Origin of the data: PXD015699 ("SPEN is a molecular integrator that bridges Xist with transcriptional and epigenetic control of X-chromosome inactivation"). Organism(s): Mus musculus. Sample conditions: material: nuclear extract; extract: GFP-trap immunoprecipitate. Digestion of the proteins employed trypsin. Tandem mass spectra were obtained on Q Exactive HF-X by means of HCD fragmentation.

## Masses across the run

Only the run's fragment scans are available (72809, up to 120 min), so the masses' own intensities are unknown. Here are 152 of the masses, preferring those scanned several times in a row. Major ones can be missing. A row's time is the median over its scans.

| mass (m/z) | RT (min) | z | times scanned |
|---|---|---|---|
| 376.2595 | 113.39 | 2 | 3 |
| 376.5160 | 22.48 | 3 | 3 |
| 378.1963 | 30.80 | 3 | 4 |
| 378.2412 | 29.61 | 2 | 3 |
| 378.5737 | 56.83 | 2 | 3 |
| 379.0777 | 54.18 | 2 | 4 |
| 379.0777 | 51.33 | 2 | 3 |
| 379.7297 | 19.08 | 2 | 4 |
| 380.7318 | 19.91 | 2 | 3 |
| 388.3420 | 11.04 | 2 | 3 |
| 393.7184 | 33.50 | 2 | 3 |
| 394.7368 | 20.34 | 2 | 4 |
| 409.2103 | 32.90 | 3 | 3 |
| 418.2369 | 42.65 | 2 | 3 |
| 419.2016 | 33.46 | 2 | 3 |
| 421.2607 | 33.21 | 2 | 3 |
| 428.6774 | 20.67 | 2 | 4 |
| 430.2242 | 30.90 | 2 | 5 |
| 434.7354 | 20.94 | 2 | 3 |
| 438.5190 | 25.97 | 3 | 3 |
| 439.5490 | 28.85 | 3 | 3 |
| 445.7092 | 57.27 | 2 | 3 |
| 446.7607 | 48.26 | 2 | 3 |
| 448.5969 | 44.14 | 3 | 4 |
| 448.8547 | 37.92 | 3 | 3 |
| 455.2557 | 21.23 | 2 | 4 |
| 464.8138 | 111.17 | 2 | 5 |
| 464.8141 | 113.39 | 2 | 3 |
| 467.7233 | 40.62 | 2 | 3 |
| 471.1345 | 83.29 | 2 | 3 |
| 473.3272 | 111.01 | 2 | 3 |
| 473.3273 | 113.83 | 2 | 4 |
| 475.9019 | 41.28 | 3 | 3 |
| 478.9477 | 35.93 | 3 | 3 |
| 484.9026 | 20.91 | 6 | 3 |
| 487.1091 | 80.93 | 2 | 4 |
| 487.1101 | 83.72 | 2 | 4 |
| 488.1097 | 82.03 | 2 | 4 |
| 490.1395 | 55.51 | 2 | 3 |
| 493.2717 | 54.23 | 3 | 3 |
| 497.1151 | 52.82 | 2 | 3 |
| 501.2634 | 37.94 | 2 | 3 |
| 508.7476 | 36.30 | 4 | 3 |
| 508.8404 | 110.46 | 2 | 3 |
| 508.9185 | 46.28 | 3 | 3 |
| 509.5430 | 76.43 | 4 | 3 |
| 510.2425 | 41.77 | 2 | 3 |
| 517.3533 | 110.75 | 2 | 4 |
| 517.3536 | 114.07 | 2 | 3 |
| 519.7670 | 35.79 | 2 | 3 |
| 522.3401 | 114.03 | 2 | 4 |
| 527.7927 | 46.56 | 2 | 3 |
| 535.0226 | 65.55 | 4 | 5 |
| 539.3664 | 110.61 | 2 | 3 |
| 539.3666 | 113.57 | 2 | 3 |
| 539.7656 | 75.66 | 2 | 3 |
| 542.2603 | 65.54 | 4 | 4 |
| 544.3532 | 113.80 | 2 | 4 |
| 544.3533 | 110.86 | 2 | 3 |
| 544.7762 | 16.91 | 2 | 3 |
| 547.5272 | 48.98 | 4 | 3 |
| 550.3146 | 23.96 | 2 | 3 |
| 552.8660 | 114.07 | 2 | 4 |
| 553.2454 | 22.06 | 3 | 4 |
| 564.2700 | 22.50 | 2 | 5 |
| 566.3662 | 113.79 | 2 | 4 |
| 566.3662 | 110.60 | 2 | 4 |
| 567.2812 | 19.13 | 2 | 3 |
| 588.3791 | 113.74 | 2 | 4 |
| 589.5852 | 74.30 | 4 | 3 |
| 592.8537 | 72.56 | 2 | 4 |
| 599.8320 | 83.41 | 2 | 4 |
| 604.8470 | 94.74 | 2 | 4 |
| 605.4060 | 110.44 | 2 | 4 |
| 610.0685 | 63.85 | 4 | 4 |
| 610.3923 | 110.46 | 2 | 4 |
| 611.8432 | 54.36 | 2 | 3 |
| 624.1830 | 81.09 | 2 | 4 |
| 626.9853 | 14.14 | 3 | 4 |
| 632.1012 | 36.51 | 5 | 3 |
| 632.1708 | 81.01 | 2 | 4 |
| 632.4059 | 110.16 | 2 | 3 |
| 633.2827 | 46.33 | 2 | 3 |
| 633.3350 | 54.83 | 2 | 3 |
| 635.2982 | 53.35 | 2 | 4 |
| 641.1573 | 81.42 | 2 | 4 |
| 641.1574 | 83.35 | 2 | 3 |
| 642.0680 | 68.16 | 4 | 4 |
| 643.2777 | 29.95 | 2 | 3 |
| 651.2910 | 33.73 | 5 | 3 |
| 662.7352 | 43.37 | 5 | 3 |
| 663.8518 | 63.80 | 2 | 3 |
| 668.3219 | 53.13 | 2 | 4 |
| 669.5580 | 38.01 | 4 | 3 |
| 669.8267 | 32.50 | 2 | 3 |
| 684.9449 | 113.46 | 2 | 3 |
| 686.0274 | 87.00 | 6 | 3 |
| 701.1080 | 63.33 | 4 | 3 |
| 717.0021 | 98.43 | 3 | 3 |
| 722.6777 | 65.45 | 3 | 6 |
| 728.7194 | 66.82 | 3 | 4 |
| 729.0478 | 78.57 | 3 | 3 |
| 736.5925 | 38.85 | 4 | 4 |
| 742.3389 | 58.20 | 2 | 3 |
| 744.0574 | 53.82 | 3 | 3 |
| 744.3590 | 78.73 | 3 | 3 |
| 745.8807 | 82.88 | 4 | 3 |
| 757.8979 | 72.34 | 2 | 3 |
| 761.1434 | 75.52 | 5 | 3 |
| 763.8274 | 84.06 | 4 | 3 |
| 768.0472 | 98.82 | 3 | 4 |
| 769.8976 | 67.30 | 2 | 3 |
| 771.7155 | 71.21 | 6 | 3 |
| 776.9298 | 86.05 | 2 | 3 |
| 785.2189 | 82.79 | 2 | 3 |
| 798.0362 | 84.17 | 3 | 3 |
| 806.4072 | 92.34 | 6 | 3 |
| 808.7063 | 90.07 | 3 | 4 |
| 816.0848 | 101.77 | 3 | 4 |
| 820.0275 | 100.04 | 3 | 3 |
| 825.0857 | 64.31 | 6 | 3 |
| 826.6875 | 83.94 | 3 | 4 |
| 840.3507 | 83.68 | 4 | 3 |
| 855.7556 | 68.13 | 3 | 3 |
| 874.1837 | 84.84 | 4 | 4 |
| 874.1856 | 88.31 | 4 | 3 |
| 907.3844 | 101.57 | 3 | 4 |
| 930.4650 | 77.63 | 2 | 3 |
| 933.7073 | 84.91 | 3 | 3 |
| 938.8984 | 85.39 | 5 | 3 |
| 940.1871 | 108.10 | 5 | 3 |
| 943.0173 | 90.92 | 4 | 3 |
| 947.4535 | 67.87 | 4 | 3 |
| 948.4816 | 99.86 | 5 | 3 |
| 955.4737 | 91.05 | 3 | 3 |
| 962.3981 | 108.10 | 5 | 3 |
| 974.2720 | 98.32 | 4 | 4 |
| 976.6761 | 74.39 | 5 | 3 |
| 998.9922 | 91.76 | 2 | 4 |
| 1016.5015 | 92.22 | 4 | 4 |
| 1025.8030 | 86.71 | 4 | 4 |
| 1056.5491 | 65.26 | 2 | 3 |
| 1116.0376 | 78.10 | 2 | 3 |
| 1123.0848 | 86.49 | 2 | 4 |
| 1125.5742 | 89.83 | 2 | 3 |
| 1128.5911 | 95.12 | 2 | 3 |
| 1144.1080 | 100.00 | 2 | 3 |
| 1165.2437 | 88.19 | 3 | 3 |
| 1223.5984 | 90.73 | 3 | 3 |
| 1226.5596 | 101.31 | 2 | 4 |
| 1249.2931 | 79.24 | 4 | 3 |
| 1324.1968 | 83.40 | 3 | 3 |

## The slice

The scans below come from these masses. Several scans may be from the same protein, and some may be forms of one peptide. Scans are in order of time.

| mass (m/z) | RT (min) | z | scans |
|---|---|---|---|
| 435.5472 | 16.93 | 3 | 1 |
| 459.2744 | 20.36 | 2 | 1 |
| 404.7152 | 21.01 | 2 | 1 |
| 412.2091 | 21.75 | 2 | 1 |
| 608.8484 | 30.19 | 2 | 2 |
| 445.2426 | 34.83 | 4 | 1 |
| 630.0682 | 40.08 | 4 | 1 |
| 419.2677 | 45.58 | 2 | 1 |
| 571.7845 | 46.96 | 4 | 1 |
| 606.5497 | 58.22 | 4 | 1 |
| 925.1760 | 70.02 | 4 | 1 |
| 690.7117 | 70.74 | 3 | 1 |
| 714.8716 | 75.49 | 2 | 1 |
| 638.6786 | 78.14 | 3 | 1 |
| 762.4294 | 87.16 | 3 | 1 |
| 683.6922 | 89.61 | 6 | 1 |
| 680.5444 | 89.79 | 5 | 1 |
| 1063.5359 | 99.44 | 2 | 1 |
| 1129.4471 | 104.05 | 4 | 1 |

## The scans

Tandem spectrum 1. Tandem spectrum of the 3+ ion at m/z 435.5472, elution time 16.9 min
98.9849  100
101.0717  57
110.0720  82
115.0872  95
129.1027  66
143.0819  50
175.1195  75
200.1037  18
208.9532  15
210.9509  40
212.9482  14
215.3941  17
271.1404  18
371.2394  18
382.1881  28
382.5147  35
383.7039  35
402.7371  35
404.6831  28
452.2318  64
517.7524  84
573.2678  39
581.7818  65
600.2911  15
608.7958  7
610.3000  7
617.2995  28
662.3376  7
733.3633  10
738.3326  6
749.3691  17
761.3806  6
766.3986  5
Best candidate: AAQMHSGYQRR
Posterior probability: 99%
Close rivals: none in contention
Protein: RNA-binding protein 14 (Rbm14, Q8C2Q3)
Fragment annotation:
101.0717: imm(Q)
110.0720: imm(H)
115.0872: a2
143.0819: b2
175.1195: y1
200.1037: internal AQ
271.1404: b3
383.7039: y6^2
452.2318: y7^2
517.7524: y8^2
573.2678: y9-NH3^2
581.7818: y9^2
617.2995: y10^2
662.3376: y5-NH3
749.3691: y6-NH3
766.3986: y6

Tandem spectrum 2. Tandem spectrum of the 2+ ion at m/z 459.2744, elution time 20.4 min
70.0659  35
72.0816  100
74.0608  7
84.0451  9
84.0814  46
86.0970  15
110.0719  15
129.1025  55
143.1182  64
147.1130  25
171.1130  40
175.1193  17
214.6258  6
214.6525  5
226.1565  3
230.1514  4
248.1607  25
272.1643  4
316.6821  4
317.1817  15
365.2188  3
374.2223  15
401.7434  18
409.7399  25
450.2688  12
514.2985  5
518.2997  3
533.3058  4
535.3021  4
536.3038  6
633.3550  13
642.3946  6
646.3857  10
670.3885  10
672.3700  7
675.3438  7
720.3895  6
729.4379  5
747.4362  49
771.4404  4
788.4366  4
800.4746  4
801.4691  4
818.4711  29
Best candidate: VATLRETK
Posterior probability: 99%
Close rivals: none in contention
Protein: Protein regulator of cytokinesis 1 (Prc1, Q99K43)
Fragment annotation:
72.0816: imm(V)
74.0608: imm(T)
84.0451: imm(E-H2O)
84.0814: imm(K-NH3)
86.0970: imm(L/I)
129.1025: y1-H2O
143.1182: a2
147.1130: y1
171.1130: b2
230.1514: y2-H2O
248.1607: y2
272.1643: b3
365.2188: y6-H2O^2
374.2223: y6^2
409.7399: y7^2
450.2688: parent-H2O^2
533.3058: y4
642.3946: a6
646.3857: y5
670.3885: b6
747.4362: y6
771.4404: b7
818.4711: y7

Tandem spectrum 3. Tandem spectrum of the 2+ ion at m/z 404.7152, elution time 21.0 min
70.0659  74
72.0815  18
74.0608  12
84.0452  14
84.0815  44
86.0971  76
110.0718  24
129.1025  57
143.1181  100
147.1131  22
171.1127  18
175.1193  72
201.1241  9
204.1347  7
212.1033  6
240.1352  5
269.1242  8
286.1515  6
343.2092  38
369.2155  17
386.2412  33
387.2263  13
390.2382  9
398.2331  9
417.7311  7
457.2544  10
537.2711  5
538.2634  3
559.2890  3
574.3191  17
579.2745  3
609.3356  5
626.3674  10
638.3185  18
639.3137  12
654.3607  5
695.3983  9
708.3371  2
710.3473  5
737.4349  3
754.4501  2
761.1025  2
Best candidate: GITM(ox)ATAK
Posterior probability: 70%
Close rivals: another sequence or form (prob. 30%)
Protein: Talin-1 (Tln1, P26039) (or a close relative), if the peptide is right
Fragment annotation:
74.0608: imm(T)
84.0815: imm(K-NH3)
86.0971: imm(L/I)
129.1025: y1-H2O
143.1181: a2
147.1131: y1
171.1127: b2
201.1241: y2-NH3
390.2382: y4
537.2711: y5
574.3191: y6-CH4SO
638.3185: y6

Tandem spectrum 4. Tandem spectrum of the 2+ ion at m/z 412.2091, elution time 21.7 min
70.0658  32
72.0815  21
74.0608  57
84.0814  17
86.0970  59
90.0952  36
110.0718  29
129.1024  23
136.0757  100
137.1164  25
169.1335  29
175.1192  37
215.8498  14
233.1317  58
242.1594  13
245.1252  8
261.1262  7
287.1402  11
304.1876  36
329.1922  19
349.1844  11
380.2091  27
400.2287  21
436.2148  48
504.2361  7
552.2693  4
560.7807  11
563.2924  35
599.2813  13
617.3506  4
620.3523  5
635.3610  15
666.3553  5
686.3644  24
Best candidate: M(ox)IYASSK(+8)
Posterior probability: 70%
Close rivals: another sequence or form (prob. 30%)
Protein: Cofilin-1 (Cfl1, P18760) (or a close relative), if the peptide is right
Fragment annotation:
86.0970: imm(L/I)
136.0757: imm(Y)
137.1164: y1-H2O
233.1317: a2
242.1594: y2
261.1262: b2
329.1922: y3
380.2091: parent-CH4SO^2
400.2287: y4
563.2924: y5

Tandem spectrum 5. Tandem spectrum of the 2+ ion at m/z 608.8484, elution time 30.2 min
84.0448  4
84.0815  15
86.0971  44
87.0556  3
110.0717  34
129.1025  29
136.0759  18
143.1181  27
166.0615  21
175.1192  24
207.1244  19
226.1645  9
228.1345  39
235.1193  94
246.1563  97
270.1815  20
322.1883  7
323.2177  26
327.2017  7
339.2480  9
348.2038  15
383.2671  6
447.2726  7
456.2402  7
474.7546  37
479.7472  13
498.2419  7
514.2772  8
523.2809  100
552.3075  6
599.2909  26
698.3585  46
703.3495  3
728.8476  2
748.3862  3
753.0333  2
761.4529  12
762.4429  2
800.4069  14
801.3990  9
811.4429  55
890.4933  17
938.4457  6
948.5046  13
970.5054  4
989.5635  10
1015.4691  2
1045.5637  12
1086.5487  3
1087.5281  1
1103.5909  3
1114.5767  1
Best candidate: INVELSTKGQK
Posterior probability: 90%
Close rivals: none in contention
Protein: RNA-binding protein 14 (Rbm14, Q8C2Q3)
Fragment annotation:
84.0448: imm(E-H2O)
84.0815: imm(K-NH3)
86.0971: imm(L/I)
87.0556: imm(N)
129.1025: y1-H2O
228.1345: b2
327.2017: b3
456.2402: b4
552.3075: y10^2
761.4529: y7
890.4933: y8
989.5635: y9

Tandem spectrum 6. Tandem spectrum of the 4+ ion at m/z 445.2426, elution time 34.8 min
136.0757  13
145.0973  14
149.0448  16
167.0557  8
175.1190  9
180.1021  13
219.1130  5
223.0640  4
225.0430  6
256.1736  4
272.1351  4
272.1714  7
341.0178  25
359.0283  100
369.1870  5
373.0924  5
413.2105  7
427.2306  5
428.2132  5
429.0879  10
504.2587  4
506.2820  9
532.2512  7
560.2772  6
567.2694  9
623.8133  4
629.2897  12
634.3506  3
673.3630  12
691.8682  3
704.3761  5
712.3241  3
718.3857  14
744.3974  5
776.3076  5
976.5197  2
Best candidate: GALGPPTAHGATLQPHPR
Posterior probability: 90%
Close rivals: none in contention
Protein: Thyroid receptor-interacting protein 6 (Trip6, Q9Z1Y4)
Fragment annotation:
175.1190: y1
272.1714: y2
506.2820: y4
691.8682: y13^2

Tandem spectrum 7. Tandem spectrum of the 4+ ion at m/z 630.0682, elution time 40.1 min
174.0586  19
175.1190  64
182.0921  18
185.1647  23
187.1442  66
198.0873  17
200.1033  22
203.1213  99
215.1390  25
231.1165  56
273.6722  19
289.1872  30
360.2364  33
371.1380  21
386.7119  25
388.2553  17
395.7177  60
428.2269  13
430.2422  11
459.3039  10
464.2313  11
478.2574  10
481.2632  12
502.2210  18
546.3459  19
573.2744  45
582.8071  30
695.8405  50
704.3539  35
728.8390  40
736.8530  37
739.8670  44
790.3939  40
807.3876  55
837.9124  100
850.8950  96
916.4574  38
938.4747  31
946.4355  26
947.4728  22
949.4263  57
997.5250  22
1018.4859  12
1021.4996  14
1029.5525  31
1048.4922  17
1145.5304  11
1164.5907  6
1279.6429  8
Best candidate: VMVTHGVDVTAQDSSGHSALHVAAK
Posterior probability: 90%
Close rivals: none in contention
Protein: Ankycorbin (Rai14, Q9EP71)
Fragment annotation:
203.1213: a2
231.1165: b2
289.1872: y3
388.2553: y4
582.8071: y12^2
695.8405: y14-NH3^2
704.3539: y14^2
739.8670: y15^2
790.3939: y16^2
938.4747: b9
1021.4996: b10-H2O
1279.6429: y13

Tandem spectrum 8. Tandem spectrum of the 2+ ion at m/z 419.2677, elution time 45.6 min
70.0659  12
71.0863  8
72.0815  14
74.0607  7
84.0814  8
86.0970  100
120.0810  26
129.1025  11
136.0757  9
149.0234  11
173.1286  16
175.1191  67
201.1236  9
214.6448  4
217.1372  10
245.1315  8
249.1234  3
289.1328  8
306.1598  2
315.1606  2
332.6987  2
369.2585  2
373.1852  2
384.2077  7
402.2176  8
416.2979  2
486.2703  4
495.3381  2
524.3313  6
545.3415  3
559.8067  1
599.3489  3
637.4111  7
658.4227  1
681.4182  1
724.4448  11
Best candidate: ISIGNVVK(+8)
Posterior probability: 35%
Close rivals: another sequence or form (prob. 65%)
Protein: Talin-1 (Tln1, P26039), if the peptide is right
Fragment annotation:
72.0815: imm(V)
86.0970: imm(L/I)
173.1286: a2
201.1236: b2
524.3313: y5
637.4111: y6
724.4448: y7

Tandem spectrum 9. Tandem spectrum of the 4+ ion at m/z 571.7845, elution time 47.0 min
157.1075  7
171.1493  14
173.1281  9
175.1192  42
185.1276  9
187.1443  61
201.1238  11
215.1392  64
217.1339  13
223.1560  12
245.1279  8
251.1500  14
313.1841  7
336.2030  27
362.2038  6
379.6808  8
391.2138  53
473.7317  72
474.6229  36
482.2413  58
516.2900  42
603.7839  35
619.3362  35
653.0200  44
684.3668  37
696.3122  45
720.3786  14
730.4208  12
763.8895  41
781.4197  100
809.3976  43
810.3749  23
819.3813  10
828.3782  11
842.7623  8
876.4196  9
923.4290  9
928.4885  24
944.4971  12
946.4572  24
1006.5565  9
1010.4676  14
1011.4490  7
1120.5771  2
Best candidate: RTESFHSYRDFQTLNLNR
Posterior probability: 90%
Close rivals: none in contention
Protein: BTB/POZ domain-containing protein KCTD3 (Kctd3, Q8BFX3)
Fragment annotation:
157.1075: y1-H2O
175.1192: y1
379.6808: b6^2
516.2900: y4
720.3786: y11^2
730.4208: y6
763.8895: y12^2
819.3813: b13-H2O^2
828.3782: b13^2
876.4196: b14-NH3^2
1120.5771: y9
Likely also present: TLFPPQPQSK/2 at m/z 571.81, with b2 215.1392, y3 362.2038, y6 684.3668, b7 781.4197, y8 928.4885

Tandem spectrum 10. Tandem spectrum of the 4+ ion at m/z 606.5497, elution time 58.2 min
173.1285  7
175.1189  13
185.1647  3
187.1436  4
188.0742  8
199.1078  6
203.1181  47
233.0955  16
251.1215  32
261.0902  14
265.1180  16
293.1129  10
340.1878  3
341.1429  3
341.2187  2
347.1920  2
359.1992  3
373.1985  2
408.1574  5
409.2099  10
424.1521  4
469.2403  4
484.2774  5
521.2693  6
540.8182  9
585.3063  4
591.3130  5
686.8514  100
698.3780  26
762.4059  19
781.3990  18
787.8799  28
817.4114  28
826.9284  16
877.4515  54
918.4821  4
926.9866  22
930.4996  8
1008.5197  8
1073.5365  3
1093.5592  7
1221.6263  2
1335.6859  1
Best candidate: FMEYVTEQWELHRLEKER
Posterior probability: 99%
Close rivals: none in contention
Protein: Protein regulator of cytokinesis 1 (Prc1, Q99K43)
Fragment annotation:
175.1189: y1
251.1215: a2
408.1574: b3
424.1521: internal MEY
484.2774: y7^2
540.8182: y8^2
585.3063: y13^3
698.3780: y10^2
762.4059: y11^2
826.9284: y12^2
877.4515: y13^2
918.4821: y14-NH3^2
926.9866: y14^2
1008.5197: y15^2

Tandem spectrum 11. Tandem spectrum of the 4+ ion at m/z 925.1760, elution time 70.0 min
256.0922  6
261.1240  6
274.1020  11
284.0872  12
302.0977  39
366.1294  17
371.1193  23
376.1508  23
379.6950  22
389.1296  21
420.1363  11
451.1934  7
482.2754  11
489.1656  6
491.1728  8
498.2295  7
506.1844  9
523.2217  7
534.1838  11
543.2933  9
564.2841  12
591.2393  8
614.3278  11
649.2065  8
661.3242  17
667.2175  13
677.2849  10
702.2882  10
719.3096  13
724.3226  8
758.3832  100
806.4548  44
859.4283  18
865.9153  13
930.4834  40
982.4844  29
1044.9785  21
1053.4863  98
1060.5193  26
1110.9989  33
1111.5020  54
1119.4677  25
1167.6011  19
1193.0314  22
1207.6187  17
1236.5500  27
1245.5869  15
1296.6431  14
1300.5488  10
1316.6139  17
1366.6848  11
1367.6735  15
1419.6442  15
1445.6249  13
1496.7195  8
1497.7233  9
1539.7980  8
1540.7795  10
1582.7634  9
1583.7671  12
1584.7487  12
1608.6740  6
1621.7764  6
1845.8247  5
Best candidate: GQPGSAYDGTGQPSAAYLSMSQGAVANANSTPPPYER
Posterior probability: 90%
Close rivals: none in contention
Protein: RNA-binding protein 14 (Rbm14, Q8C2Q3)
Fragment annotation:
256.0922: internal DGT-H2O
274.1020: internal DGT
379.6950: y6^2
498.2295: b6
564.2841: y4
591.2393: internal PGSAYD
661.3242: y5
758.3832: y6
859.4283: y7
1060.5193: y9
1119.4677: b12
1245.5869: y11
1316.6139: y12
1445.6249: b16
1608.6740: b17
Likely also present: DGESYDPYDFSEAETQMPQVHTPK/3 at m/z 924.40, with b3 302.0977, b4 389.1296, b6 667.2175, y7 806.4548

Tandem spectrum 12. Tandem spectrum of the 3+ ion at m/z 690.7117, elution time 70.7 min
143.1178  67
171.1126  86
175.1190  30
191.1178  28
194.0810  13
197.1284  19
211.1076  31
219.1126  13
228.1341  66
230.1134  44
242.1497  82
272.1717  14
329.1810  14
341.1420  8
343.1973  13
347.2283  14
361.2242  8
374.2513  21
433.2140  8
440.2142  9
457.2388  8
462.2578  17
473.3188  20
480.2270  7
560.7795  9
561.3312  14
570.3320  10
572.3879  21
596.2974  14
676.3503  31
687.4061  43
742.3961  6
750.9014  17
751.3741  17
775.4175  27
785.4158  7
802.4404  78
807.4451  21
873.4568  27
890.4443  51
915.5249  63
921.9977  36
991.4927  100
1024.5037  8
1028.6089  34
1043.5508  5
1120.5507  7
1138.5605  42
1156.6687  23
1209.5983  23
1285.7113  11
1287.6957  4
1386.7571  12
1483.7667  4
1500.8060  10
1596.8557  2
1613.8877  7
Best candidate: VQTQLNTEQLIDDVVAKR
Posterior probability: 99%
Close rivals: none in contention
Protein: UAP56-interacting factor (Fyttd1, Q91Z49)
Fragment annotation:
175.1190: y1
211.1076: b2-NH3
228.1341: b2
230.1134: internal QT
329.1810: b3
343.1973: internal TQL
374.2513: y3
440.2142: b4-NH3
457.2388: b4
473.3188: y4
572.3879: y5
742.3961: y13-NH3^2
750.9014: y13^2
785.4158: b7
802.4404: y7
807.4451: y14^2
915.5249: y8
921.9977: y16^2
1024.5037: b9-H2O
1028.6089: y9
1156.6687: y10
1285.7113: y11
1386.7571: y12
1483.7667: y13-NH3
1500.8060: y13
1596.8557: y14-NH3
1613.8877: y14
Likely also present: GLAFTDVDVDSIK/2 at m/z 690.36, with b2 171.1126, b3 242.1497, y3 347.2283, y4 462.2578, y6 676.3503, y7 775.4175, y8 890.4443, y9 991.4927, y10 1138.5605, y11 1209.5983

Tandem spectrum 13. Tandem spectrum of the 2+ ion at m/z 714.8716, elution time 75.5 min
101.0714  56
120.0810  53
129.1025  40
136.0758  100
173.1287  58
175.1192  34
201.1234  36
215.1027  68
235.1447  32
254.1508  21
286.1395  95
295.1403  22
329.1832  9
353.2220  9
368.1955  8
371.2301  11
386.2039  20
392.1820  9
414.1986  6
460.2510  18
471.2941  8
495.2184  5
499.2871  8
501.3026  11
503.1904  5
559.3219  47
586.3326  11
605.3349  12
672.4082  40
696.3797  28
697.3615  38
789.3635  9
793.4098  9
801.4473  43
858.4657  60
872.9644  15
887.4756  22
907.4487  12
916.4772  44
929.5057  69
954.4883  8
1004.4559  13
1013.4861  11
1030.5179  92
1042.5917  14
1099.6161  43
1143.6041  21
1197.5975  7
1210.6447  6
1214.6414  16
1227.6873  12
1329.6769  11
Best candidate: VDALNDEINFLR(+10)
Posterior probability: 99%
Close rivals: none in contention
Fragment annotation:
120.0810: imm(F)
215.1027: b2
286.1395: b3
414.1986: internal DALN
559.3219: y4
672.4082: y5
801.4473: y6
916.4772: y7
1013.4861: y8-NH3
1030.5179: y8
1143.6041: y9
1214.6414: y10
1329.6769: y11

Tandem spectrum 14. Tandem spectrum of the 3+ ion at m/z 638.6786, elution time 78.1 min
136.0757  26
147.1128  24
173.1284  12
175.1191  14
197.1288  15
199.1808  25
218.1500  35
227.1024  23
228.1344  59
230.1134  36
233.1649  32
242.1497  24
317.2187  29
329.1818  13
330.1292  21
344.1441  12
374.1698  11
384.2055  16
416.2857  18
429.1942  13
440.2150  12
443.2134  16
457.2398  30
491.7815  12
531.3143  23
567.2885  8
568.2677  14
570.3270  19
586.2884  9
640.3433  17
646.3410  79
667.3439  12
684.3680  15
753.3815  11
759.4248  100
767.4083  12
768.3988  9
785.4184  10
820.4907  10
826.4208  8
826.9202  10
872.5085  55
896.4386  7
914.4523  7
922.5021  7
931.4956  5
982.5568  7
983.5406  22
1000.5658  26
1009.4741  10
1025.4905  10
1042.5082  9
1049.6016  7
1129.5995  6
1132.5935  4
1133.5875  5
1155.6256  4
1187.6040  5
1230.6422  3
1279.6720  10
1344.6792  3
Relative to scan 12, the neutral mass is about 156.10 Da lighter. The peaks in common include that scan's b2, b3, b4 and b7. Moved by the same mass: that scan's y3 to 218.1500 (y2 here), y4 to 317.2187 (y3 here), y5 to 416.2857 (y4 here), y7 to 646.3410 (y6 here), y8 to 759.4248 (y7 here).
Best candidate: VQTQLNTEQLIDDVVAK
Posterior probability: 99%
Close rivals: none in contention
Protein: UAP56-interacting factor (Fyttd1, Q91Z49)
Fragment annotation:
147.1128: y1
218.1500: y2
228.1344: b2
230.1134: internal QT
242.1497: internal QL
317.2187: y3
329.1818: b3
330.1292: internal DDV
344.1441: internal IDD
416.2857: y4
440.2150: b4-NH3
443.2134: internal IDDV
457.2398: b4
491.7815: y9-H2O^2
531.3143: y5
570.3270: b5
646.3410: y6
667.3439: b6-NH3
684.3680: b6
759.4248: y7
767.4083: b7-H2O
785.4184: b7
872.5085: y8
896.4386: b8-H2O
914.4523: b8
982.5568: y9-H2O
983.5406: y9-NH3
1000.5658: y9
1025.4905: b9-NH3
1042.5082: b9
1129.5995: y10

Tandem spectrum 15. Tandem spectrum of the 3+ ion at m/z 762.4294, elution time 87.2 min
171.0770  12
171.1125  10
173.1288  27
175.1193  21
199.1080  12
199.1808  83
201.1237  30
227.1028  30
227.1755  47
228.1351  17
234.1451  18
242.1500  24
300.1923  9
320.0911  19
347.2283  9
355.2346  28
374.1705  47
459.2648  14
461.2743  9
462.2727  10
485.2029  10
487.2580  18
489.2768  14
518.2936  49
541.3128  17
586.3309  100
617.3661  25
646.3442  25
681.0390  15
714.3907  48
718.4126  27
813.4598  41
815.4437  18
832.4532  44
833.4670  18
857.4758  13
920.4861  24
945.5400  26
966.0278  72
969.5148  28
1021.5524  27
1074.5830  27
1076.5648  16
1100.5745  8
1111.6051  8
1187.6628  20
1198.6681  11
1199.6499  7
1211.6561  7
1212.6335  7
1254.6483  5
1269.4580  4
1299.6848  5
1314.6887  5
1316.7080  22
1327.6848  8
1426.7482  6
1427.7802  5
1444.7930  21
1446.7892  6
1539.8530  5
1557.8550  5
Best candidate: LLQPEFIKELELNTVGNLSK
Posterior probability: 99%
Close rivals: none in contention
Protein: PRAME like 30 (Pramel30, L7MU96)
Fragment annotation:
173.1288: internal TV-CO
199.1080: internal PE-CO
199.1808: a2
201.1237: internal TV
227.1028: internal PE
227.1755: b2
228.1351: internal LN
234.1451: y2
242.1500: internal LQ
347.2283: y3
355.2346: b3
374.1705: internal PEF
461.2743: y4
487.2580: internal PEFI
518.2936: y5
617.3661: y6
714.3907: y13-NH3^2
718.4126: y7
832.4532: y8
945.5400: y9
966.0278: y17^2
1021.5524: y18-NH3^2
1074.5830: y10
1187.6628: y11
1299.6848: y12-NH3
1316.7080: y12
1427.7802: y13-NH3
1444.7930: y13

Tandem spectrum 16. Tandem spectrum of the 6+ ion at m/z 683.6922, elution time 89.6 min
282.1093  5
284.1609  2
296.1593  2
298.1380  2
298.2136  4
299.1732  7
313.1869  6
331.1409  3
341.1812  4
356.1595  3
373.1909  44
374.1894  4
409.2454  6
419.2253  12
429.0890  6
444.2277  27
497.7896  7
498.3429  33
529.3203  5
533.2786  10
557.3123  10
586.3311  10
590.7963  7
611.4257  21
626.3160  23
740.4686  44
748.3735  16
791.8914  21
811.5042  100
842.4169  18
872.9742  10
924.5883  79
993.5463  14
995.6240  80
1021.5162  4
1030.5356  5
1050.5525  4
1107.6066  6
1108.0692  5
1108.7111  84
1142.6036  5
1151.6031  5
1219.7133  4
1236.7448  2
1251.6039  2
Best candidate: LQGLPPDRGIIRPGSLDAEIDSLTSMLADLDGGRSHAPR
Posterior probability: 90%
Close rivals: none in contention
Protein: Thyroid receptor-interacting protein 6 (Trip6, Q9Z1Y4)
Fragment annotation:
299.1732: b3
419.2253: y8^2
533.2786: y10^2
590.7963: y11^2
626.3160: y12^2
748.3735: y14^2
791.8914: y15^2
842.4169: y16^2
993.5463: b19^2
1107.6066: b21^2
1142.6036: b22-NH3^2
1251.6039: y12
Likely also present: MQLALAEIPLLR/2 at m/z 684.41, with b3 373.1909, b4 444.2277, y4 498.3429, b5 557.3123, y5 611.4257, y6 740.4686, y7 811.5042, y8 924.5883, y9 995.6240, y10 1108.7111

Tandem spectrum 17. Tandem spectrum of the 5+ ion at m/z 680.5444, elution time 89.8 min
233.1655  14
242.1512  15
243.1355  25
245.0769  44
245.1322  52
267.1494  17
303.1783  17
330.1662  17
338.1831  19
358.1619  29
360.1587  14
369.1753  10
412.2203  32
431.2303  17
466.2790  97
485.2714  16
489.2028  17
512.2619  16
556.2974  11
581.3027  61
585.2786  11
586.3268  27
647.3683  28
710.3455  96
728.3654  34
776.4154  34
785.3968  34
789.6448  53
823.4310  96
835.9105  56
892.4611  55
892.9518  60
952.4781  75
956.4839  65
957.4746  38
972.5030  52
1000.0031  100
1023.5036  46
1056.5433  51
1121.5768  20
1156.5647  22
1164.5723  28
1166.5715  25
Best candidate: MIDELNKQVSELSQLYREAQAELEDYRK
Posterior probability: 99%
Close rivals: none in contention
Protein: Ankycorbin (Rai14, Q9EP71)
Fragment annotation:
242.1512: internal QL
243.1355: internal EL
245.0769: internal DE
245.1322: b2
330.1662: internal SEL
358.1619: internal IDE
360.1587: b3
412.2203: y6^2
466.2790: y3
485.2714: internal ELNK
489.2028: b4
512.2619: y8^2
581.3027: y4
710.3455: y5
823.4310: y6
835.9105: y13^2
892.4611: y14^2
952.4781: y7
956.4839: y15^2
1000.0031: y16^2
1023.5036: y8
1056.5433: y17^2
1164.5723: y19^2

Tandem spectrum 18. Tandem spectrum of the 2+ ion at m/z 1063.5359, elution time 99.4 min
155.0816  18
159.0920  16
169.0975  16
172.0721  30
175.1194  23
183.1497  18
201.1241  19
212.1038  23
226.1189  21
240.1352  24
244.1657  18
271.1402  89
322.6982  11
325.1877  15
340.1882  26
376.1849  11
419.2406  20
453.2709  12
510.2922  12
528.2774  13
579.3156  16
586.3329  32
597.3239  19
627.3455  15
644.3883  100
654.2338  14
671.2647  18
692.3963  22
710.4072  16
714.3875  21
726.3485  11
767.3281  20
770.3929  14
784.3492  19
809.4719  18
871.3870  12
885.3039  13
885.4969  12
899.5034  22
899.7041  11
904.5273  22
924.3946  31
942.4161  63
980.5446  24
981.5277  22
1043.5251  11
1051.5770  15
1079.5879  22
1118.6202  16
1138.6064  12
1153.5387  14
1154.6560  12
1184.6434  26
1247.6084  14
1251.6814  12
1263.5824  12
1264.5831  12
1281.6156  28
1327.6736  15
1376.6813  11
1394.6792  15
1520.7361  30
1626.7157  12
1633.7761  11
Best candidate: GPSENGELSAPLELGSLVNGVS
Posterior probability: 90%
Close rivals: none in contention
Protein: FMR1 autosomal homolog 2 (Fxr2, A0A991EKZ2)
Fragment annotation:
155.0816: b2
271.1402: internal VNG
340.1882: internal PLE
376.1849: y4
453.2709: internal PLEL
510.2922: internal PLELG
597.3239: internal PLELGS
654.2338: b7-NH3
671.2647: b7
714.3875: y8-H2O
767.3281: b8-NH3
784.3492: b8
871.3870: b9
924.3946: b10-H2O
942.4161: b10
1184.6434: y12
1263.5824: b13-H2O
1264.5831: b13-NH3
1281.6156: b13
1376.6813: b14-H2O
1394.6792: b14
1520.7361: b16-H2O

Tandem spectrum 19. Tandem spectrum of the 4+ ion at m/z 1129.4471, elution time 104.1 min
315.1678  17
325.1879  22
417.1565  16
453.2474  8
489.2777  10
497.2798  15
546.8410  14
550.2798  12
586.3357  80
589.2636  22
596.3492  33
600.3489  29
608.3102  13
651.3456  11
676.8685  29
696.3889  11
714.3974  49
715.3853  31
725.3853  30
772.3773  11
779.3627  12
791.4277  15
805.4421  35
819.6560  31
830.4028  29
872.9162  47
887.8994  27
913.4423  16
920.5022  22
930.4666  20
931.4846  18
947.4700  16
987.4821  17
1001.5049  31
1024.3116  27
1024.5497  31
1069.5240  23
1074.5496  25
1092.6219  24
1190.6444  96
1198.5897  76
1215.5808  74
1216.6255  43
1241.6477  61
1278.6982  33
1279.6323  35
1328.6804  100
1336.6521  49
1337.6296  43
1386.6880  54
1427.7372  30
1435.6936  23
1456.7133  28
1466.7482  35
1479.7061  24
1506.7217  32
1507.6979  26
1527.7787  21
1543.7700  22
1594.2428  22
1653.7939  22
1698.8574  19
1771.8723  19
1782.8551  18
Best candidate: unassigned

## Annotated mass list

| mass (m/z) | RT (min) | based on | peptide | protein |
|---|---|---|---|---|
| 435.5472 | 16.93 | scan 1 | AAQMHSGYQRR | Rbm14 |
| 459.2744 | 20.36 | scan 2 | VATLRETK | Prc1 |
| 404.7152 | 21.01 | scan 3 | GITM(ox)ATAK (uncertain) | Tln1 (or a close relative), if the peptide is right |
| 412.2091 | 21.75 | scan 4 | M(ox)IYASSK(+8) (uncertain) | Cfl1 (or a close relative), if the peptide is right |
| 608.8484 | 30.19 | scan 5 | INVELSTKGQK | Rbm14 |
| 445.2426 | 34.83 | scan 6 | GALGPPTAHGATLQPHPR | Trip6 |
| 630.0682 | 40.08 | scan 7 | VMVTHGVDVTAQDSSGHSALHVAAK | Rai14 |
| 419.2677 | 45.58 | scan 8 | ISIGNVVK(+8) (only a guess) | Tln1, if the peptide is right |
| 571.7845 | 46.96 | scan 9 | RTESFHSYRDFQTLNLNR | Kctd3 |
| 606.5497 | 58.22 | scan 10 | FMEYVTEQWELHRLEKER | Prc1 |
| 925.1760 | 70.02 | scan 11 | GQPGSAYDGTGQPSAAYLSMSQGAVANANSTPPPYER | Rbm14 |
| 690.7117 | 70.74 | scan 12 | VQTQLNTEQLIDDVVAKR | Fyttd1 |
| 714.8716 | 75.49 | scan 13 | VDALNDEINFLR(+10) | - |
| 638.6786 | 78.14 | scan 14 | VQTQLNTEQLIDDVVAK | Fyttd1 |
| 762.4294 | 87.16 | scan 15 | LLQPEFIKELELNTVGNLSK | Pramel30 |
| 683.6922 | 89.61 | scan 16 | LQGLPPDRGIIRPGSLDAEIDSLTSMLADLDGGRSHAPR | Trip6 |
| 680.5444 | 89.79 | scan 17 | MIDELNKQVSELSQLYREAQAELEDYRK | Rai14 |
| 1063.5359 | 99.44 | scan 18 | GPSENGELSAPLELGSLVNGVS | Fxr2 |
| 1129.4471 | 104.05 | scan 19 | no label | - |

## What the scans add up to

- Scans 1, 5 and 11: 3 peptides of RNA-binding protein 14 (Rbm14, Q8C2Q3). These scans cover residues 142-152, 542-578 and 658-668 of its 669 residues.
- Scans 2 and 10: 2 peptides of Protein regulator of cytokinesis 1 (Prc1, Q99K43). These scans cover residues 160-167 and 428-445 of its 603 residues.
- Scans 6 and 16: 2 peptides of Thyroid receptor-interacting protein 6 (Trip6, Q9Z1Y4). These scans cover residues 26-43 and 78-116 of its 480 residues.
- Scans 7 and 17: 2 peptides of Ankycorbin (Rai14, Q9EP71). These scans cover residues 71-95 and 637-664 of its 979 residues.
- Scans 12 and 14: 2 peptides of UAP56-interacting factor (Fyttd1, Q91Z49). These scans cover residues 198-215 of its 317 residues.